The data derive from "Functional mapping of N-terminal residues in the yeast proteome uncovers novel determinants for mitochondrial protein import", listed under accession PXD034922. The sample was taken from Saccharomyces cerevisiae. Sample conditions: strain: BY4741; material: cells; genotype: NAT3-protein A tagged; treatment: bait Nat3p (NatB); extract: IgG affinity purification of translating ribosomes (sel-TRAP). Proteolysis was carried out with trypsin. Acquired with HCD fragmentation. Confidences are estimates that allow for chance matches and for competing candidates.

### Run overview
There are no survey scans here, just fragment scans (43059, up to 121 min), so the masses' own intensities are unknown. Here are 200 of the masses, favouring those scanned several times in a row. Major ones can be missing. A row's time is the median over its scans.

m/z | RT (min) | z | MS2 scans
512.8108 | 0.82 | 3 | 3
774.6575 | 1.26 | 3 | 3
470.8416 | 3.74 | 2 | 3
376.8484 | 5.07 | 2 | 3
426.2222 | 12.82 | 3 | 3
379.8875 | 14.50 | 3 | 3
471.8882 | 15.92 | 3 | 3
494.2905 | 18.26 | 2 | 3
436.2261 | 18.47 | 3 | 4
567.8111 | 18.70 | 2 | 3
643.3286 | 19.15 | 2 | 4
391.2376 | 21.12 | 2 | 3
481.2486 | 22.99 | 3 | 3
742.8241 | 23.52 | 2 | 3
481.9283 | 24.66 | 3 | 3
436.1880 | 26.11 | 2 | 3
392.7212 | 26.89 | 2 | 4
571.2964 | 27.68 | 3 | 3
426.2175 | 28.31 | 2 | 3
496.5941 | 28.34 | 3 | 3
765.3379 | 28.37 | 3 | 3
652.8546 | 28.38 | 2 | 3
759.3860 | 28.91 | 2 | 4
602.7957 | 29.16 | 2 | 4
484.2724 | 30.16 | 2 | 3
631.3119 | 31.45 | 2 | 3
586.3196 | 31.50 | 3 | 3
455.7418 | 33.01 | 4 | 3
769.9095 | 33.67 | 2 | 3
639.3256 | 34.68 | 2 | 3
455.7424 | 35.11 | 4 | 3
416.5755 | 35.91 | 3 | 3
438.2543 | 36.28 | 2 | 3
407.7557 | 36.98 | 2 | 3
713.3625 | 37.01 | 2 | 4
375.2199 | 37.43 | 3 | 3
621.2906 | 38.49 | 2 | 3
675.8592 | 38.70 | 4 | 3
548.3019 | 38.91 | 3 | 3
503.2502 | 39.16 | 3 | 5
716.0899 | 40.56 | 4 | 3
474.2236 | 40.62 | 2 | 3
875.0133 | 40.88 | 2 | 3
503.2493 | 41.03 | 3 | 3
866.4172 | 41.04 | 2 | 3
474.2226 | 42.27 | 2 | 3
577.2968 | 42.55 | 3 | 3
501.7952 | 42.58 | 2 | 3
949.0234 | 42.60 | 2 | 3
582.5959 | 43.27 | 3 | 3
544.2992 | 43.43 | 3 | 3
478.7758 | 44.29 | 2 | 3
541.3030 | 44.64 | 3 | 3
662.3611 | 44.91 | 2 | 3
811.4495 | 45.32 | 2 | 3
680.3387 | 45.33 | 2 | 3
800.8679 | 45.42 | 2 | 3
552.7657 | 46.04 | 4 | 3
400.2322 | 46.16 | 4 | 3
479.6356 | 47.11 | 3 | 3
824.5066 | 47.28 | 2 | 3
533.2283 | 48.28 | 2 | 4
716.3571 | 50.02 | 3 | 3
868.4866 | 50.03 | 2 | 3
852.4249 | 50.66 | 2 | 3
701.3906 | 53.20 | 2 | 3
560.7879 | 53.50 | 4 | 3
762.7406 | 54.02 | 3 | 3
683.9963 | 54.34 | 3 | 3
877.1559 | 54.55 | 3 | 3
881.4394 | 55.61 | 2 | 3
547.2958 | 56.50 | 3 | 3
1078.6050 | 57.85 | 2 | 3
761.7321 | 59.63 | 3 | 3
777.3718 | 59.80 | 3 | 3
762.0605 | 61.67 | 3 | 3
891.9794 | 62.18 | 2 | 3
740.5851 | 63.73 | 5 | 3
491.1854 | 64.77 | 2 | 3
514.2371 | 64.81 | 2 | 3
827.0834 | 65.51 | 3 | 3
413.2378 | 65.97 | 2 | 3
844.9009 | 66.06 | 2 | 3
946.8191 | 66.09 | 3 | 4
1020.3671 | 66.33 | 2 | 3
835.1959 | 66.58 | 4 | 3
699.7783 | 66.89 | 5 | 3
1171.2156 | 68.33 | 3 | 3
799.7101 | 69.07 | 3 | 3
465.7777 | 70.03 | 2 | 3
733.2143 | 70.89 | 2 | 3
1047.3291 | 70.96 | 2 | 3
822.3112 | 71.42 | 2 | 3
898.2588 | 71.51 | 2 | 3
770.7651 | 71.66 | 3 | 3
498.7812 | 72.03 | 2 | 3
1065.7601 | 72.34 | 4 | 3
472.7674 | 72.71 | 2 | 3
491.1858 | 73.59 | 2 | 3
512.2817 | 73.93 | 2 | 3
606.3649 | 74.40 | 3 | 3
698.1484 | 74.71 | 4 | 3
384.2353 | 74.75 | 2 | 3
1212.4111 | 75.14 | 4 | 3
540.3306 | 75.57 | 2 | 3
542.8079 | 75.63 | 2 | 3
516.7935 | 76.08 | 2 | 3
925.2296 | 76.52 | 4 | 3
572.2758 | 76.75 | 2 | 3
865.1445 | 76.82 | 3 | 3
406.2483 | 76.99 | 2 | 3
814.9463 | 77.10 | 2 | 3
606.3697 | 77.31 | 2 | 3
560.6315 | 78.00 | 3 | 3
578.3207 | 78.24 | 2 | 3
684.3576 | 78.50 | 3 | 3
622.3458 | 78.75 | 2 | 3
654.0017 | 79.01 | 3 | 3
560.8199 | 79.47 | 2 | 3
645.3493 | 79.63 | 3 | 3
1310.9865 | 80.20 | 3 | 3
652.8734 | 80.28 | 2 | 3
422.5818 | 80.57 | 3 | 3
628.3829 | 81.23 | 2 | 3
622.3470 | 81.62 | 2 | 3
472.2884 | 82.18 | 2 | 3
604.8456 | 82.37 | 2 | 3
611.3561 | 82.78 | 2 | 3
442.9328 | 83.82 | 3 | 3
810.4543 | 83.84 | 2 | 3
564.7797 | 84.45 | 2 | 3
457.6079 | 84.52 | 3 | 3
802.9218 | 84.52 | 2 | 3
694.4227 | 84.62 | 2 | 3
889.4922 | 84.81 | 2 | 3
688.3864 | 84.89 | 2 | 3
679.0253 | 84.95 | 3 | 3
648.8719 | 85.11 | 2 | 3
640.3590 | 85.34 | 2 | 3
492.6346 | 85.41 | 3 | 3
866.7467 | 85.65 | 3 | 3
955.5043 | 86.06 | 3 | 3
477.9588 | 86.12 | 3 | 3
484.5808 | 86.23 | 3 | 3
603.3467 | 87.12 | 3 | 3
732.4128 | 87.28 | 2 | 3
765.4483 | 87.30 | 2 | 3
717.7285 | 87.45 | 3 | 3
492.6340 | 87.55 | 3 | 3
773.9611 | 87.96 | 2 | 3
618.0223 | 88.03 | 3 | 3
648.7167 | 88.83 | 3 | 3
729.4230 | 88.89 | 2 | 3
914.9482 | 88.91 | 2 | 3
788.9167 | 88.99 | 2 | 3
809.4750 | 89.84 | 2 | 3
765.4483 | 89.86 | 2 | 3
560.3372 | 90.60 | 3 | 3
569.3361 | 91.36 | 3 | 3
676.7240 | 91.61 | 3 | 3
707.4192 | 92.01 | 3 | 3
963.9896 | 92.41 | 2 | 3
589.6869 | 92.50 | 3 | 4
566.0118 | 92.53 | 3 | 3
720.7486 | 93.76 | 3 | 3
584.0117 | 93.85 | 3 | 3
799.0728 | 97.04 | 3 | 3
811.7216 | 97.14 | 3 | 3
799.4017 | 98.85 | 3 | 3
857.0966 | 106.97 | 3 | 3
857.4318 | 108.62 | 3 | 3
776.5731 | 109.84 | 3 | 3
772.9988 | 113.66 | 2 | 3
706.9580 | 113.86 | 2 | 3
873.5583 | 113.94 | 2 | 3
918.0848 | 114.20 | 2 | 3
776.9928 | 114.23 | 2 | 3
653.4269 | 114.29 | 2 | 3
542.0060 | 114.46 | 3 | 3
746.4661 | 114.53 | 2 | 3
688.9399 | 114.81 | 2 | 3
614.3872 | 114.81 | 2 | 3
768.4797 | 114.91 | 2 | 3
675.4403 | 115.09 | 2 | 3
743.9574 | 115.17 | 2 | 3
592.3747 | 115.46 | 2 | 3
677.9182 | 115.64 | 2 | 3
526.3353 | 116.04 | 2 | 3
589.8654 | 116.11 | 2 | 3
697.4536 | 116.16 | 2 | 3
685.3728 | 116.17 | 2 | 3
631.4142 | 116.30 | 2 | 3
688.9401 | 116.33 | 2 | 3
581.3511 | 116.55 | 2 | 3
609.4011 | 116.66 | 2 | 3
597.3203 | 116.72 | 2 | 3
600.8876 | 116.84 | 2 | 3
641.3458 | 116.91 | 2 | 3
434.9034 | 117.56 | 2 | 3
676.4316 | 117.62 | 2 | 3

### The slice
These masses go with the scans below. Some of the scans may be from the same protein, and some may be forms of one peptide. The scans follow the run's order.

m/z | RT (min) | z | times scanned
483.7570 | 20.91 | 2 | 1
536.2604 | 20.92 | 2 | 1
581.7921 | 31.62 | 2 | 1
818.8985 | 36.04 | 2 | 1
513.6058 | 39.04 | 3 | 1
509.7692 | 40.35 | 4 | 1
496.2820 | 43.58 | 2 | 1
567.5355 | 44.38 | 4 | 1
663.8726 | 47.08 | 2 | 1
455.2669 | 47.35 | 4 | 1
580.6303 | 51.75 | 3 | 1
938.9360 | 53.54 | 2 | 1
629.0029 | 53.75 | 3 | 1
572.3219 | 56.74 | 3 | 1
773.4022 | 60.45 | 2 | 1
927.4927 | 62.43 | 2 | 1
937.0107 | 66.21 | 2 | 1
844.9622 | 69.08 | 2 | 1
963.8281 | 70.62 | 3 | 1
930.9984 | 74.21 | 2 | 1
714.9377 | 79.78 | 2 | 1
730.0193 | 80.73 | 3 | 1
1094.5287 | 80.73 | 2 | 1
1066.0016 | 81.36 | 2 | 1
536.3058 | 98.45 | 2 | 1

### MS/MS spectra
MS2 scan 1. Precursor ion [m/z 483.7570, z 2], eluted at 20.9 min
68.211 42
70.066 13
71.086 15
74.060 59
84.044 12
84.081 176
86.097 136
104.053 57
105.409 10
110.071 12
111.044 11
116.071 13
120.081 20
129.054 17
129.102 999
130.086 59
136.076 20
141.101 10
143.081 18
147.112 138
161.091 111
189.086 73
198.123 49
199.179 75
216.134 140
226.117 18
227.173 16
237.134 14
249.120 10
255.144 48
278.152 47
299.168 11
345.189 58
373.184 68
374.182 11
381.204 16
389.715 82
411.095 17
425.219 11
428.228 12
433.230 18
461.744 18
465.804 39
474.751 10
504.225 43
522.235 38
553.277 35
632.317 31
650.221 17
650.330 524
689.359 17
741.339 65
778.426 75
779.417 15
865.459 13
Assignments:
  147.112 y1
  278.152 y2
  425.219 y3
  553.277 y5
  650.330 y6
  778.426 y7
  389.715 y7++
  865.459 y8
  433.230 y8++
  189.086 b2
  689.359 b7
  129.102 y1-H2O
  130.086 y1-NH3
  381.204 y7-NH3++
  299.168 b3-H2O
  74.060 a1
  161.091 a2
  474.751 prec-H2O++
  226.117 internal-PAG
  373.184 internal-PAGF
  504.225 internal-PAGFM
  70.066 P immonium
  84.081 K-NH3 immonium
  104.053 M immonium
  120.081 F immonium
Hits: {"TSKPAGFMK": 0.99}

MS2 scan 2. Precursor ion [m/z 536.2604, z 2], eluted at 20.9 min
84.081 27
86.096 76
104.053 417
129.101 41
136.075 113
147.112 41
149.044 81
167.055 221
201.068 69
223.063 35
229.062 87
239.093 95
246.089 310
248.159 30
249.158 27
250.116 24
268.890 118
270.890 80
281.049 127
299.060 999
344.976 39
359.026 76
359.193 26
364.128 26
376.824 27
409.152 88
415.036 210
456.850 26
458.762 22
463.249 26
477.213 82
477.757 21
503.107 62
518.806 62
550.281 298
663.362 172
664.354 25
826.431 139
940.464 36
Assignments:
  147.112 y1
  248.159 y2
  463.249 y4
  550.281 y5
  663.362 y6
  826.431 y7
  940.464 y8
  246.089 b2
  409.152 b3
  129.101 y1-H2O
  359.193 y3-NH3
  229.062 b2-NH3
  84.081 K-NH3 immonium
  86.096 L/I immonium
  104.053 M immonium
  136.075 Y immonium
Hits: {"MNYISSQTK": 0.99}

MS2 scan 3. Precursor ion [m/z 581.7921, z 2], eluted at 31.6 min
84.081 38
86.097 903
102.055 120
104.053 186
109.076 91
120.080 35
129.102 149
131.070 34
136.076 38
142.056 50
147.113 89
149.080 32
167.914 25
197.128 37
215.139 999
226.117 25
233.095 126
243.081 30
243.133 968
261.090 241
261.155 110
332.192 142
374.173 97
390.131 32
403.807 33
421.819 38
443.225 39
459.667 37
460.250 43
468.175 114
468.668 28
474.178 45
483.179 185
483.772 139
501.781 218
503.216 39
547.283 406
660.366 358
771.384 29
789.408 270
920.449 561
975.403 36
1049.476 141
Assignments:
  147.113 y1
  261.155 y2
  332.192 y3
  460.250 y4
  547.283 y5
  660.366 y6
  789.408 y7
  920.449 y8
  243.133 b2
  374.173 b3
  503.216 b4
  129.102 y1-H2O
  443.225 y4-NH3
  215.139 a2
  233.095 internal-EM-CO
  243.081 internal-EM-H2O
  261.090 internal-EM
  390.131 internal-EME
  84.081 K-NH3 immonium
  86.097 L/I immonium
  102.055 E immonium
  104.053 M immonium
Hits: {"LEMEISQANK": 0.99}

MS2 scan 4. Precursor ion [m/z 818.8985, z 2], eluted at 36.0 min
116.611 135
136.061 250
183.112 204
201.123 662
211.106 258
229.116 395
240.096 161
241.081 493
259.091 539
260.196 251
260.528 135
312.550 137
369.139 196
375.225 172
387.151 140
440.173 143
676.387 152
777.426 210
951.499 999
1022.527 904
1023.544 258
Assignments:
  260.196 y2
  375.225 y3
  676.387 y6
  777.426 y7
  951.499 y9
  1022.527 y10
  229.116 b2
  211.106 b2-H2O
  201.123 a2
  241.081 internal-EE-H2O
  259.091 internal-EE
  369.139 internal-EEQ-H2O
  387.151 internal-EEQ
Hits: {"EVEEQASSTTSLDLK": 0.99}

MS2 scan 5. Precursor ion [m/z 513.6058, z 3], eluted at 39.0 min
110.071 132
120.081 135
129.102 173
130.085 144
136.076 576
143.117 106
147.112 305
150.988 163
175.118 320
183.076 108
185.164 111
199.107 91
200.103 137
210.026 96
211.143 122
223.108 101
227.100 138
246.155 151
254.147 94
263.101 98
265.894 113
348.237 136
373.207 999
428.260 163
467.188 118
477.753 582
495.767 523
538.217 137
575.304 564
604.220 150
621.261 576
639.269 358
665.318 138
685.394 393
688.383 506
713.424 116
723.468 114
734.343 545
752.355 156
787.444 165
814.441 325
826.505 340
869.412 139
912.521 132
Assignments:
  147.112 y1
  373.207 y3
  575.304 y5
  688.383 y6
  787.444 y7
  467.188 b4
  538.217 b5
  639.269 b6
  752.355 b7
  129.102 y1-H2O
  130.085 y1-NH3
  621.261 b6-H2O
  734.343 b7-H2O
  199.107 internal-TP
  227.100 internal-PE
  110.071 H immonium
Hits: {"DVHDATIVITTPEK": 0.99}

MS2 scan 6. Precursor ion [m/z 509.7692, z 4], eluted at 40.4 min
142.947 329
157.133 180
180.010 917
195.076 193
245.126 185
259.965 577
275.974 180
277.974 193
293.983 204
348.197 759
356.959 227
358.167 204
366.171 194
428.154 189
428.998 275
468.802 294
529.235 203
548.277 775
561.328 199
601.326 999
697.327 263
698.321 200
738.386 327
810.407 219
Assignments:
  601.326 y5
  738.386 y6
  548.277 y9++
  366.171 b3
  529.235 b4
  358.167 b6++
  245.126 y2-NH3
  697.327 b6-H2O
  810.407 b7-H2O
Hits: {"LDHYVSLITQQHPIESR": 0.90}

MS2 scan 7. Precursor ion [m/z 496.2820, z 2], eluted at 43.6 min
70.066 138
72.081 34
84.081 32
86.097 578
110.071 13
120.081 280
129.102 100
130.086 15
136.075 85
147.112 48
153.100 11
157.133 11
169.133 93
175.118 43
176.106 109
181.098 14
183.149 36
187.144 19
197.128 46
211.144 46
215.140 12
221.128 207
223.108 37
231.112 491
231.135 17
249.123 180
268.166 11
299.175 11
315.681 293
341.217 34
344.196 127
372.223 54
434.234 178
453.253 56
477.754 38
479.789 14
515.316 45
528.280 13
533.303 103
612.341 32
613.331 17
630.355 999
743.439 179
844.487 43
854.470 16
Assignments:
  175.118 y1
  434.234 y4
  533.303 y5
  630.355 y6
  315.681 y6++
  743.439 y7
  372.223 y7++
  844.487 y8
  249.123 b2
  612.341 y6-H2O
  613.331 y6-NH3
  231.112 b2-H2O
  344.196 b3-H2O
  221.128 a2
  169.133 internal-PV-CO
  183.149 internal-LP-CO
  187.144 internal-TL-CO
  197.128 internal-PV
  211.144 internal-LP
  215.140 internal-TL
  70.066 P immonium
  72.081 V immonium
  86.097 L/I immonium
  120.081 F immonium
Hits: {"FTLPVGTTR": 0.99}

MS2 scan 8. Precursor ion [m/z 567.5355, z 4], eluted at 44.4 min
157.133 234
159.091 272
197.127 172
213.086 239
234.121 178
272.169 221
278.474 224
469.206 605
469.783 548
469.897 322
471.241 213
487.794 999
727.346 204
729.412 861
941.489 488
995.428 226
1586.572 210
Assignments:
  729.412 y6
  941.489 y8
  471.241 y8++
  995.428 b9
  157.133 a2
Hits: {"LAESNHEVDLFAPDPIEKDK": 0.60, "none of these": 0.40}

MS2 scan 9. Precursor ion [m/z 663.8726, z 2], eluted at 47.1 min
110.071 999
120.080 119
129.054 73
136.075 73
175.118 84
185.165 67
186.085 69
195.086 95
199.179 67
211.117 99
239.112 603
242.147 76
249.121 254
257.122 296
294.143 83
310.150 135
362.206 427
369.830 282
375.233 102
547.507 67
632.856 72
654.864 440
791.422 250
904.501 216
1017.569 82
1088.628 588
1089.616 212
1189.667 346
Assignments:
  175.118 y1
  375.233 y3
  791.422 y7
  904.501 y8
  1088.628 y10
  1189.667 y11
  239.112 b2
  310.150 b3
  211.117 a2
  654.864 prec-H2O++
  110.071 H immonium
Hits: {"HTALLSLTDSLR": 0.99}

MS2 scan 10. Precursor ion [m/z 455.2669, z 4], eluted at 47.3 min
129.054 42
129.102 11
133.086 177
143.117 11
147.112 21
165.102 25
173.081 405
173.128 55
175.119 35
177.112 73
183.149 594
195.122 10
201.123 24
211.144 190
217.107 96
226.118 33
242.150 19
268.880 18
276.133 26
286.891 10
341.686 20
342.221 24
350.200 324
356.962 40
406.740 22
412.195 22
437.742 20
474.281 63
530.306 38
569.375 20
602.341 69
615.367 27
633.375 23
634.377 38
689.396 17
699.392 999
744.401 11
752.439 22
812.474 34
Assignments:
  147.112 y1
  752.439 y7
  530.306 y10++
  201.123 b2
  602.341 b11++
  129.102 y1-H2O
  744.401 y14-NH3++
  173.128 a2
Hits: {"LSLQFGIGLHHAGLVQK": 0.90}

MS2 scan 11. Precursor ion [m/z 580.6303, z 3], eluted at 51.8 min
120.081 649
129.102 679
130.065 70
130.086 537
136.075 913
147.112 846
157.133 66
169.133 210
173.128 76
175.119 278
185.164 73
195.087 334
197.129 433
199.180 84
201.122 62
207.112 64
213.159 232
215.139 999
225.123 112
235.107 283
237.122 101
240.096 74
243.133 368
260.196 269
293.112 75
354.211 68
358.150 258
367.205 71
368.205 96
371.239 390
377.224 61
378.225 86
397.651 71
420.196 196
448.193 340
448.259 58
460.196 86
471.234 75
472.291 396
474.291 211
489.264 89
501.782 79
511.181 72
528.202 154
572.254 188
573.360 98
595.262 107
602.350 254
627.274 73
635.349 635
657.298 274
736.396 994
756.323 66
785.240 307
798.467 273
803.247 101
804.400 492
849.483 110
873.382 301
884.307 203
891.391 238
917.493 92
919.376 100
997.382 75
Assignments:
  175.119 y1
  371.239 y3
  472.291 y4
  635.349 y5
  736.396 y6
  849.483 y7
  195.087 b2
  358.150 b3
  471.234 b4
  657.298 b6
  891.391 b8
  354.211 y3-NH3
  873.382 b8-H2O
  120.081 F immonium
  136.075 Y immonium
Hits: {"GHYLGEFSITYTPVR": 0.99}

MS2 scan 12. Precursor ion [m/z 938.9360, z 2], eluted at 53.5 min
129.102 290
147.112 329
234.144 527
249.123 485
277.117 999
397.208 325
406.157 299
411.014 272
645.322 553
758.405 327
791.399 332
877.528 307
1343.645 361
Assignments:
  147.112 y1
  234.144 y2
  397.208 y3
  645.322 y5
  758.405 y6
  1343.645 y11
  277.117 b2
  406.157 b3
  129.102 y1-H2O
  249.123 a2
Hits: {"FEEQENNEVLTFYSK": 0.99}

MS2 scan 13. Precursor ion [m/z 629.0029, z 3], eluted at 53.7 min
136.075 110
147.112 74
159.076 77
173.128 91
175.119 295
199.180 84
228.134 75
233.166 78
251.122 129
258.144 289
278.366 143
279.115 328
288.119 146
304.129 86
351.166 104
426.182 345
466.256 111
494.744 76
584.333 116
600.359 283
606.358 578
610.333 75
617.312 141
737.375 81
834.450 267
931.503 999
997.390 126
Assignments:
  147.112 y1
  834.450 y7
  931.503 y8
  466.256 y8++
  159.076 b2
  258.144 b3
  617.312 internal-PPYMK
  136.075 Y immonium
Hits: {"TGVVYFSSIPPYMKPAK": 0.90}

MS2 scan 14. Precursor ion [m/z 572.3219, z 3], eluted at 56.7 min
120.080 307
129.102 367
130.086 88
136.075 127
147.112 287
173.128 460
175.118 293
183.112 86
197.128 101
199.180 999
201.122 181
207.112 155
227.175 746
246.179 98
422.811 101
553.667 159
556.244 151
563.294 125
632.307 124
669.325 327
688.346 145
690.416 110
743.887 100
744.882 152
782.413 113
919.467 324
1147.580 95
Assignments:
  175.118 y1
  556.244 y4
  669.325 y5
  782.413 y6
  919.467 y7
  1147.580 y9
  688.346 y11++
  744.882 y12++
  227.175 b2
  199.180 a2
Hits: {"LLIIDEVHLLHEDR": 0.99}

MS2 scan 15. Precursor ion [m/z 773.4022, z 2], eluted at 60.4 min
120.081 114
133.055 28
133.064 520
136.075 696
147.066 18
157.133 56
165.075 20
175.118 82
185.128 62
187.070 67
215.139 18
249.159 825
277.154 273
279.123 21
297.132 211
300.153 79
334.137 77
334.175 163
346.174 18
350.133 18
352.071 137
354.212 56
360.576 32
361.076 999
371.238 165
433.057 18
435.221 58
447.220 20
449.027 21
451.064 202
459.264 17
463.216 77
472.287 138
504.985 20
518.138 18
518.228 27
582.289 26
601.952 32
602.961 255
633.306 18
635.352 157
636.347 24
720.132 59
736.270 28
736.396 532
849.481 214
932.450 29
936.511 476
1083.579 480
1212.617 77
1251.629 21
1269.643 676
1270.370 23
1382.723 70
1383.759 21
Against scan 11, this peptide measures about 194.08 Da lighter. The peaks in common include that scan's y1, y3, y4, y5, y6 and y7. Shifted by that mass: that scan's b4 to 277.154 (b2 here), b6 to 463.216 (b4 here).
Assignments:
  175.118 y1
  371.238 y3
  472.287 y4
  635.352 y5
  736.396 y6
  849.481 y7
  936.511 y8
  1083.579 y9
  1212.617 y10
  1269.643 y11
  1382.723 y12
  277.154 b2
  334.175 b3
  463.216 b4
  354.212 y3-NH3
  1251.629 y11-H2O
  249.159 a2
  435.221 a4
  187.070 internal-GE
  215.139 internal-IT
  300.153 internal-LGE
  334.137 internal-GEF
  447.220 internal-LGEF
  120.081 F immonium
  136.075 Y immonium
Hits: {"YLGEFSITYTPVR": 0.99}

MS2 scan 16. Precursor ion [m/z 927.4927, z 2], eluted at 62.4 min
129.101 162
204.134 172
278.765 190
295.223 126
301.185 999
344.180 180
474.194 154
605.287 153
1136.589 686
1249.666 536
Assignments:
  204.134 y2
  301.185 y3
  1136.589 y12
  1249.666 y13
  605.287 b5
  129.101 y1-H2O
  474.194 b4-H2O
  344.180 internal-TEI
Hits: {"FNTEIIGTGGLSYSLPGK": 0.60, "none of these": 0.40}

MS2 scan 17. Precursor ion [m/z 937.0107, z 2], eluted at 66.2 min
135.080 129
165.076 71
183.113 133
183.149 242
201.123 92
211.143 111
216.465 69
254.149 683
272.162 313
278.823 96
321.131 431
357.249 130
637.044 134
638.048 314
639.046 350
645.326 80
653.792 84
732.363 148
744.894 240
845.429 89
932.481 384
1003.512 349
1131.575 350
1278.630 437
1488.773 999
Assignments:
  645.326 y6
  732.363 y7
  932.481 y9
  1003.512 y10
  1131.575 y11
  1278.630 y12
  1488.773 y14
  744.894 y14++
  201.123 b2
  272.162 b3
  183.113 b2-H2O
  254.149 b3-H2O
  183.149 internal-LP-CO
  211.143 internal-LP
Hits: {"LSALPIFQASLSASQSPR": 0.99}

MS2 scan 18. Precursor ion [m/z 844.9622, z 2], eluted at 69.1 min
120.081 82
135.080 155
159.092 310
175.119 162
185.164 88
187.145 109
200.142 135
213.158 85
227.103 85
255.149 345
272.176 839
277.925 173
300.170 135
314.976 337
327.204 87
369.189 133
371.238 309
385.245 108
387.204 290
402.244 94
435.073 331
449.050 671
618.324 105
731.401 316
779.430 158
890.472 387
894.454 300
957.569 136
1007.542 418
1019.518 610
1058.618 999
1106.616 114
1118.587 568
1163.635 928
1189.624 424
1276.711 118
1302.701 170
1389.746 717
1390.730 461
Assignments:
  175.119 y1
  371.238 y3
  890.472 y7
  1019.518 y8
  1118.587 y9
  1189.624 y10
  1302.701 y11
  1389.746 y12
  300.170 b2
  387.204 b3
  369.189 b3-H2O
  272.176 a2
  385.245 internal-LSLA
  159.092 W immonium
Hits: {"WLSLAVEYNELPVR": 0.90}

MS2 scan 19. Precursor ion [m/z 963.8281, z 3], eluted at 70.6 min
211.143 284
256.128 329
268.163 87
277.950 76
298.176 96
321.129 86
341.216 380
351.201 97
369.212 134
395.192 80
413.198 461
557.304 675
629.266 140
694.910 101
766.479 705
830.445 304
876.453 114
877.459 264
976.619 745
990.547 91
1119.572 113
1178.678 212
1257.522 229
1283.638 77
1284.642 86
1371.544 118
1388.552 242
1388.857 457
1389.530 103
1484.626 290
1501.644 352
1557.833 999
Assignments:
  766.479 y7
  976.619 y9
  1178.678 y11
  694.910 y13++
  1257.522 b10
  629.266 b10++
  1388.552 b11
  1501.644 b12
  1371.544 b11-NH3
  1484.626 b12-NH3
  298.176 internal-PLS
  413.198 internal-PLSD
Hits: {"QLNNQHEMDFMIPLSDPLPPQVVVK": 0.90}

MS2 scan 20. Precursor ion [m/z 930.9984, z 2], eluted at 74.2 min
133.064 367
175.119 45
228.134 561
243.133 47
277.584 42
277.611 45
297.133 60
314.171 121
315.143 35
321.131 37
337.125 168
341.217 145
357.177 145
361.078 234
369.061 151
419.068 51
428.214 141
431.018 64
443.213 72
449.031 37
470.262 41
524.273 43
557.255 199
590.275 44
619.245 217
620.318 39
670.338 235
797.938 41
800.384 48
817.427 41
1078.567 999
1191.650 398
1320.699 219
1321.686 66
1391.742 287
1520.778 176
Assignments:
  175.119 y1
  620.318 y5
  1078.567 y9
  1191.650 y10
  1320.699 y11
  1391.742 y12
  1520.778 y13
  817.427 y14++
  228.134 b2
  341.217 b3
  470.262 b4
  670.338 b6
  524.273 b5-NH3
  243.133 internal-IE
  314.171 internal-IEA
  357.177 internal-NIE
  428.214 internal-NIEA
  443.213 internal-IEAE
Hits: {"INIEAEIFPITTNVMR": 0.99}

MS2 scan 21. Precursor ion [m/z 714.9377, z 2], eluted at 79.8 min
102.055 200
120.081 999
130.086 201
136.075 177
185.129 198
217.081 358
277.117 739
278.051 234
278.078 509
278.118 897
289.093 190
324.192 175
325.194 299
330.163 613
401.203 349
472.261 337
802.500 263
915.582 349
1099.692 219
Assignments:
  802.500 y7
  915.582 y8
  1099.692 y10
  217.081 b2
  330.163 b3
  401.203 b4
  130.086 y1-NH3
Hits: {"TDIALLTIINTIK": 0.90}

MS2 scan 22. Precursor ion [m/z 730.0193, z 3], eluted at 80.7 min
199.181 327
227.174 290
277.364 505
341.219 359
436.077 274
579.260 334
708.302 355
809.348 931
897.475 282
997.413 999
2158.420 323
Assignments:
  579.260 y5
  708.302 y6
  809.348 y7
  997.413 y9
  227.174 b2
  341.219 b3
  199.181 a2
Hits: {"LLNVFDQLTFGMTESEDTK": 0.90}

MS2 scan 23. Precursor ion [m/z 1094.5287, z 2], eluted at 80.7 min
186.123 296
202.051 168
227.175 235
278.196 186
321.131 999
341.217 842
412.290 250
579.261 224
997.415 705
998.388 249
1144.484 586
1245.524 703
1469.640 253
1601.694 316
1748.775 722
Same neutral mass as scan 22, at another charge and at about the same time. Shared peaks include scan 22's b2, b3, y5 and y9.
Assignments:
  579.261 y5
  997.415 y9
  1144.484 y10
  1245.524 y11
  1601.694 y14
  1748.775 y15
  227.175 b2
  341.217 b3
  1469.640 y13-NH3
Hits: {"LLNVFDQLTFGMTESEDTK": 0.90}

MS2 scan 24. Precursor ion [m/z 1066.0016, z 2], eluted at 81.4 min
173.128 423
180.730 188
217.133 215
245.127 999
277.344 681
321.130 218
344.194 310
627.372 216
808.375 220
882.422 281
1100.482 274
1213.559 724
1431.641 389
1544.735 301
Assignments:
  882.422 y8
  1100.482 y10
  1213.559 y11
  1431.641 y13
  1544.735 y14
Hits: {"ATEADVLSMISMSSEFDGIK": 0.90}

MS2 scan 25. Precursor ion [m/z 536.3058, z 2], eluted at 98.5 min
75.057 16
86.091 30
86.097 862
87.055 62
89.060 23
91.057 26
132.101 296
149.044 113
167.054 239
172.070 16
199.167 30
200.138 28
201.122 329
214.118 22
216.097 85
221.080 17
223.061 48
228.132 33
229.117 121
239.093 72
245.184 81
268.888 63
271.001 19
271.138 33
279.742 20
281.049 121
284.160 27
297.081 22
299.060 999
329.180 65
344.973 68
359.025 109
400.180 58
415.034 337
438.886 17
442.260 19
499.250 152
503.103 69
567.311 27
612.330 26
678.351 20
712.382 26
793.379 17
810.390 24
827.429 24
Assignments:
  132.101 y1
  245.184 y2
  229.117 b2
  400.180 b4
  499.250 b5
  612.330 b6
  827.429 b8
  442.260 y4-H2O
  810.390 b8-NH3
  201.122 a2
  172.070 internal-GN
  200.138 internal-NL-CO
  214.118 internal-NV
  216.097 internal-TN
  228.132 internal-NL
  271.138 internal-GNV
  329.180 internal-LTN
  86.097 L/I immonium
  87.055 N immonium
Hits: {"DLGNVLTNLL": 0.99}

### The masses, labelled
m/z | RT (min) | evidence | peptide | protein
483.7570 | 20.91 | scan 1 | TSKPAGFMK | RPS15
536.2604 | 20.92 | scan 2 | MNYISSQTK | SLH1
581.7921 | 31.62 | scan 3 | LEMEISQANK | ESF2
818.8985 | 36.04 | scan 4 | EVEEQASSTTSLDLK | ESF2
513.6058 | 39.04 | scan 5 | DVHDATIVITTPEK | SLH1
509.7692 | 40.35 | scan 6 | LDHYVSLITQQHPIESR | SLH1
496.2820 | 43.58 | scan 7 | FTLPVGTTR | SLH1
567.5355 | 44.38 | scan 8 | LAESNHEVDLFAPDPIEKDK (uncertain) | SLH1, if the peptide is right
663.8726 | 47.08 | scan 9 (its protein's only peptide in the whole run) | HTALLSLTDSLR | CNM67 (rests on one peptide)
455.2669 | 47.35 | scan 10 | LSLQFGIGLHHAGLVQK | SLH1
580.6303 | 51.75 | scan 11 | GHYLGEFSITYTPVR | RPS15
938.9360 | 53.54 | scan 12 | FEEQENNEVLTFYSK | SLH1
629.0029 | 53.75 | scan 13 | TGVVYFSSIPPYMKPAK | ESF2
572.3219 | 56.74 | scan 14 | LLIIDEVHLLHEDR | SLH1
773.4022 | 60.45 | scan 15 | YLGEFSITYTPVR | RPS15
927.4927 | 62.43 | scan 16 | FNTEIIGTGGLSYSLPGK (uncertain) | MRP51, if the peptide is right
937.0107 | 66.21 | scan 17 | LSALPIFQASLSASQSPR | NUP82
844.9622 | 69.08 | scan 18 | WLSLAVEYNELPVR | SLH1
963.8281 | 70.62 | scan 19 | QLNNQHEMDFMIPLSDPLPPQVVVK | SLH1
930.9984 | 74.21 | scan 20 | INIEAEIFPITTNVMR | SLH1
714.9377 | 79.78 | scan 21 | TDIALLTIINTIK | SLH1
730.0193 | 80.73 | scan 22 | LLNVFDQLTFGMTESEDTK | SLH1
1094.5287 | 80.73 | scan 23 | LLNVFDQLTFGMTESEDTK | SLH1
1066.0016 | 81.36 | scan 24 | ATEADVLSMISMSSEFDGIK | SLH1
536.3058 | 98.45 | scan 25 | DLGNVLTNLL | ESF2

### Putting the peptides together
- Scans 1, 11 and 15: 3 peptides of Small ribosomal subunit protein uS19 (RPS15, Q01855). These scans cover residues 50-58 and 113-127 of its 142 residues.
- Scans 2, 5, 6, 7, 10, 12, 14, 18, 19, 20, 21, 22, 23 and 24: 13 peptides of RQC trigger complex helicase SLH1 (SLH1, P53327). These scans cover residues 234-242, 317-329, 423-436, 690-706, 823-842, 998-1013, 1059-1083, 1230-1243, 1286-1294, 1425-1441, 1662-1675, 1829-1847 and 1865-1879 of its 1967 residues. Scan 8 may belong here too.
- Scans 3, 4, 13 and 25: 4 peptides of Pre-rRNA-processing protein ESF2 (ESF2, P53743). These scans cover residues 79-93, 113-129, 233-242 and 307-316 of its 316 residues.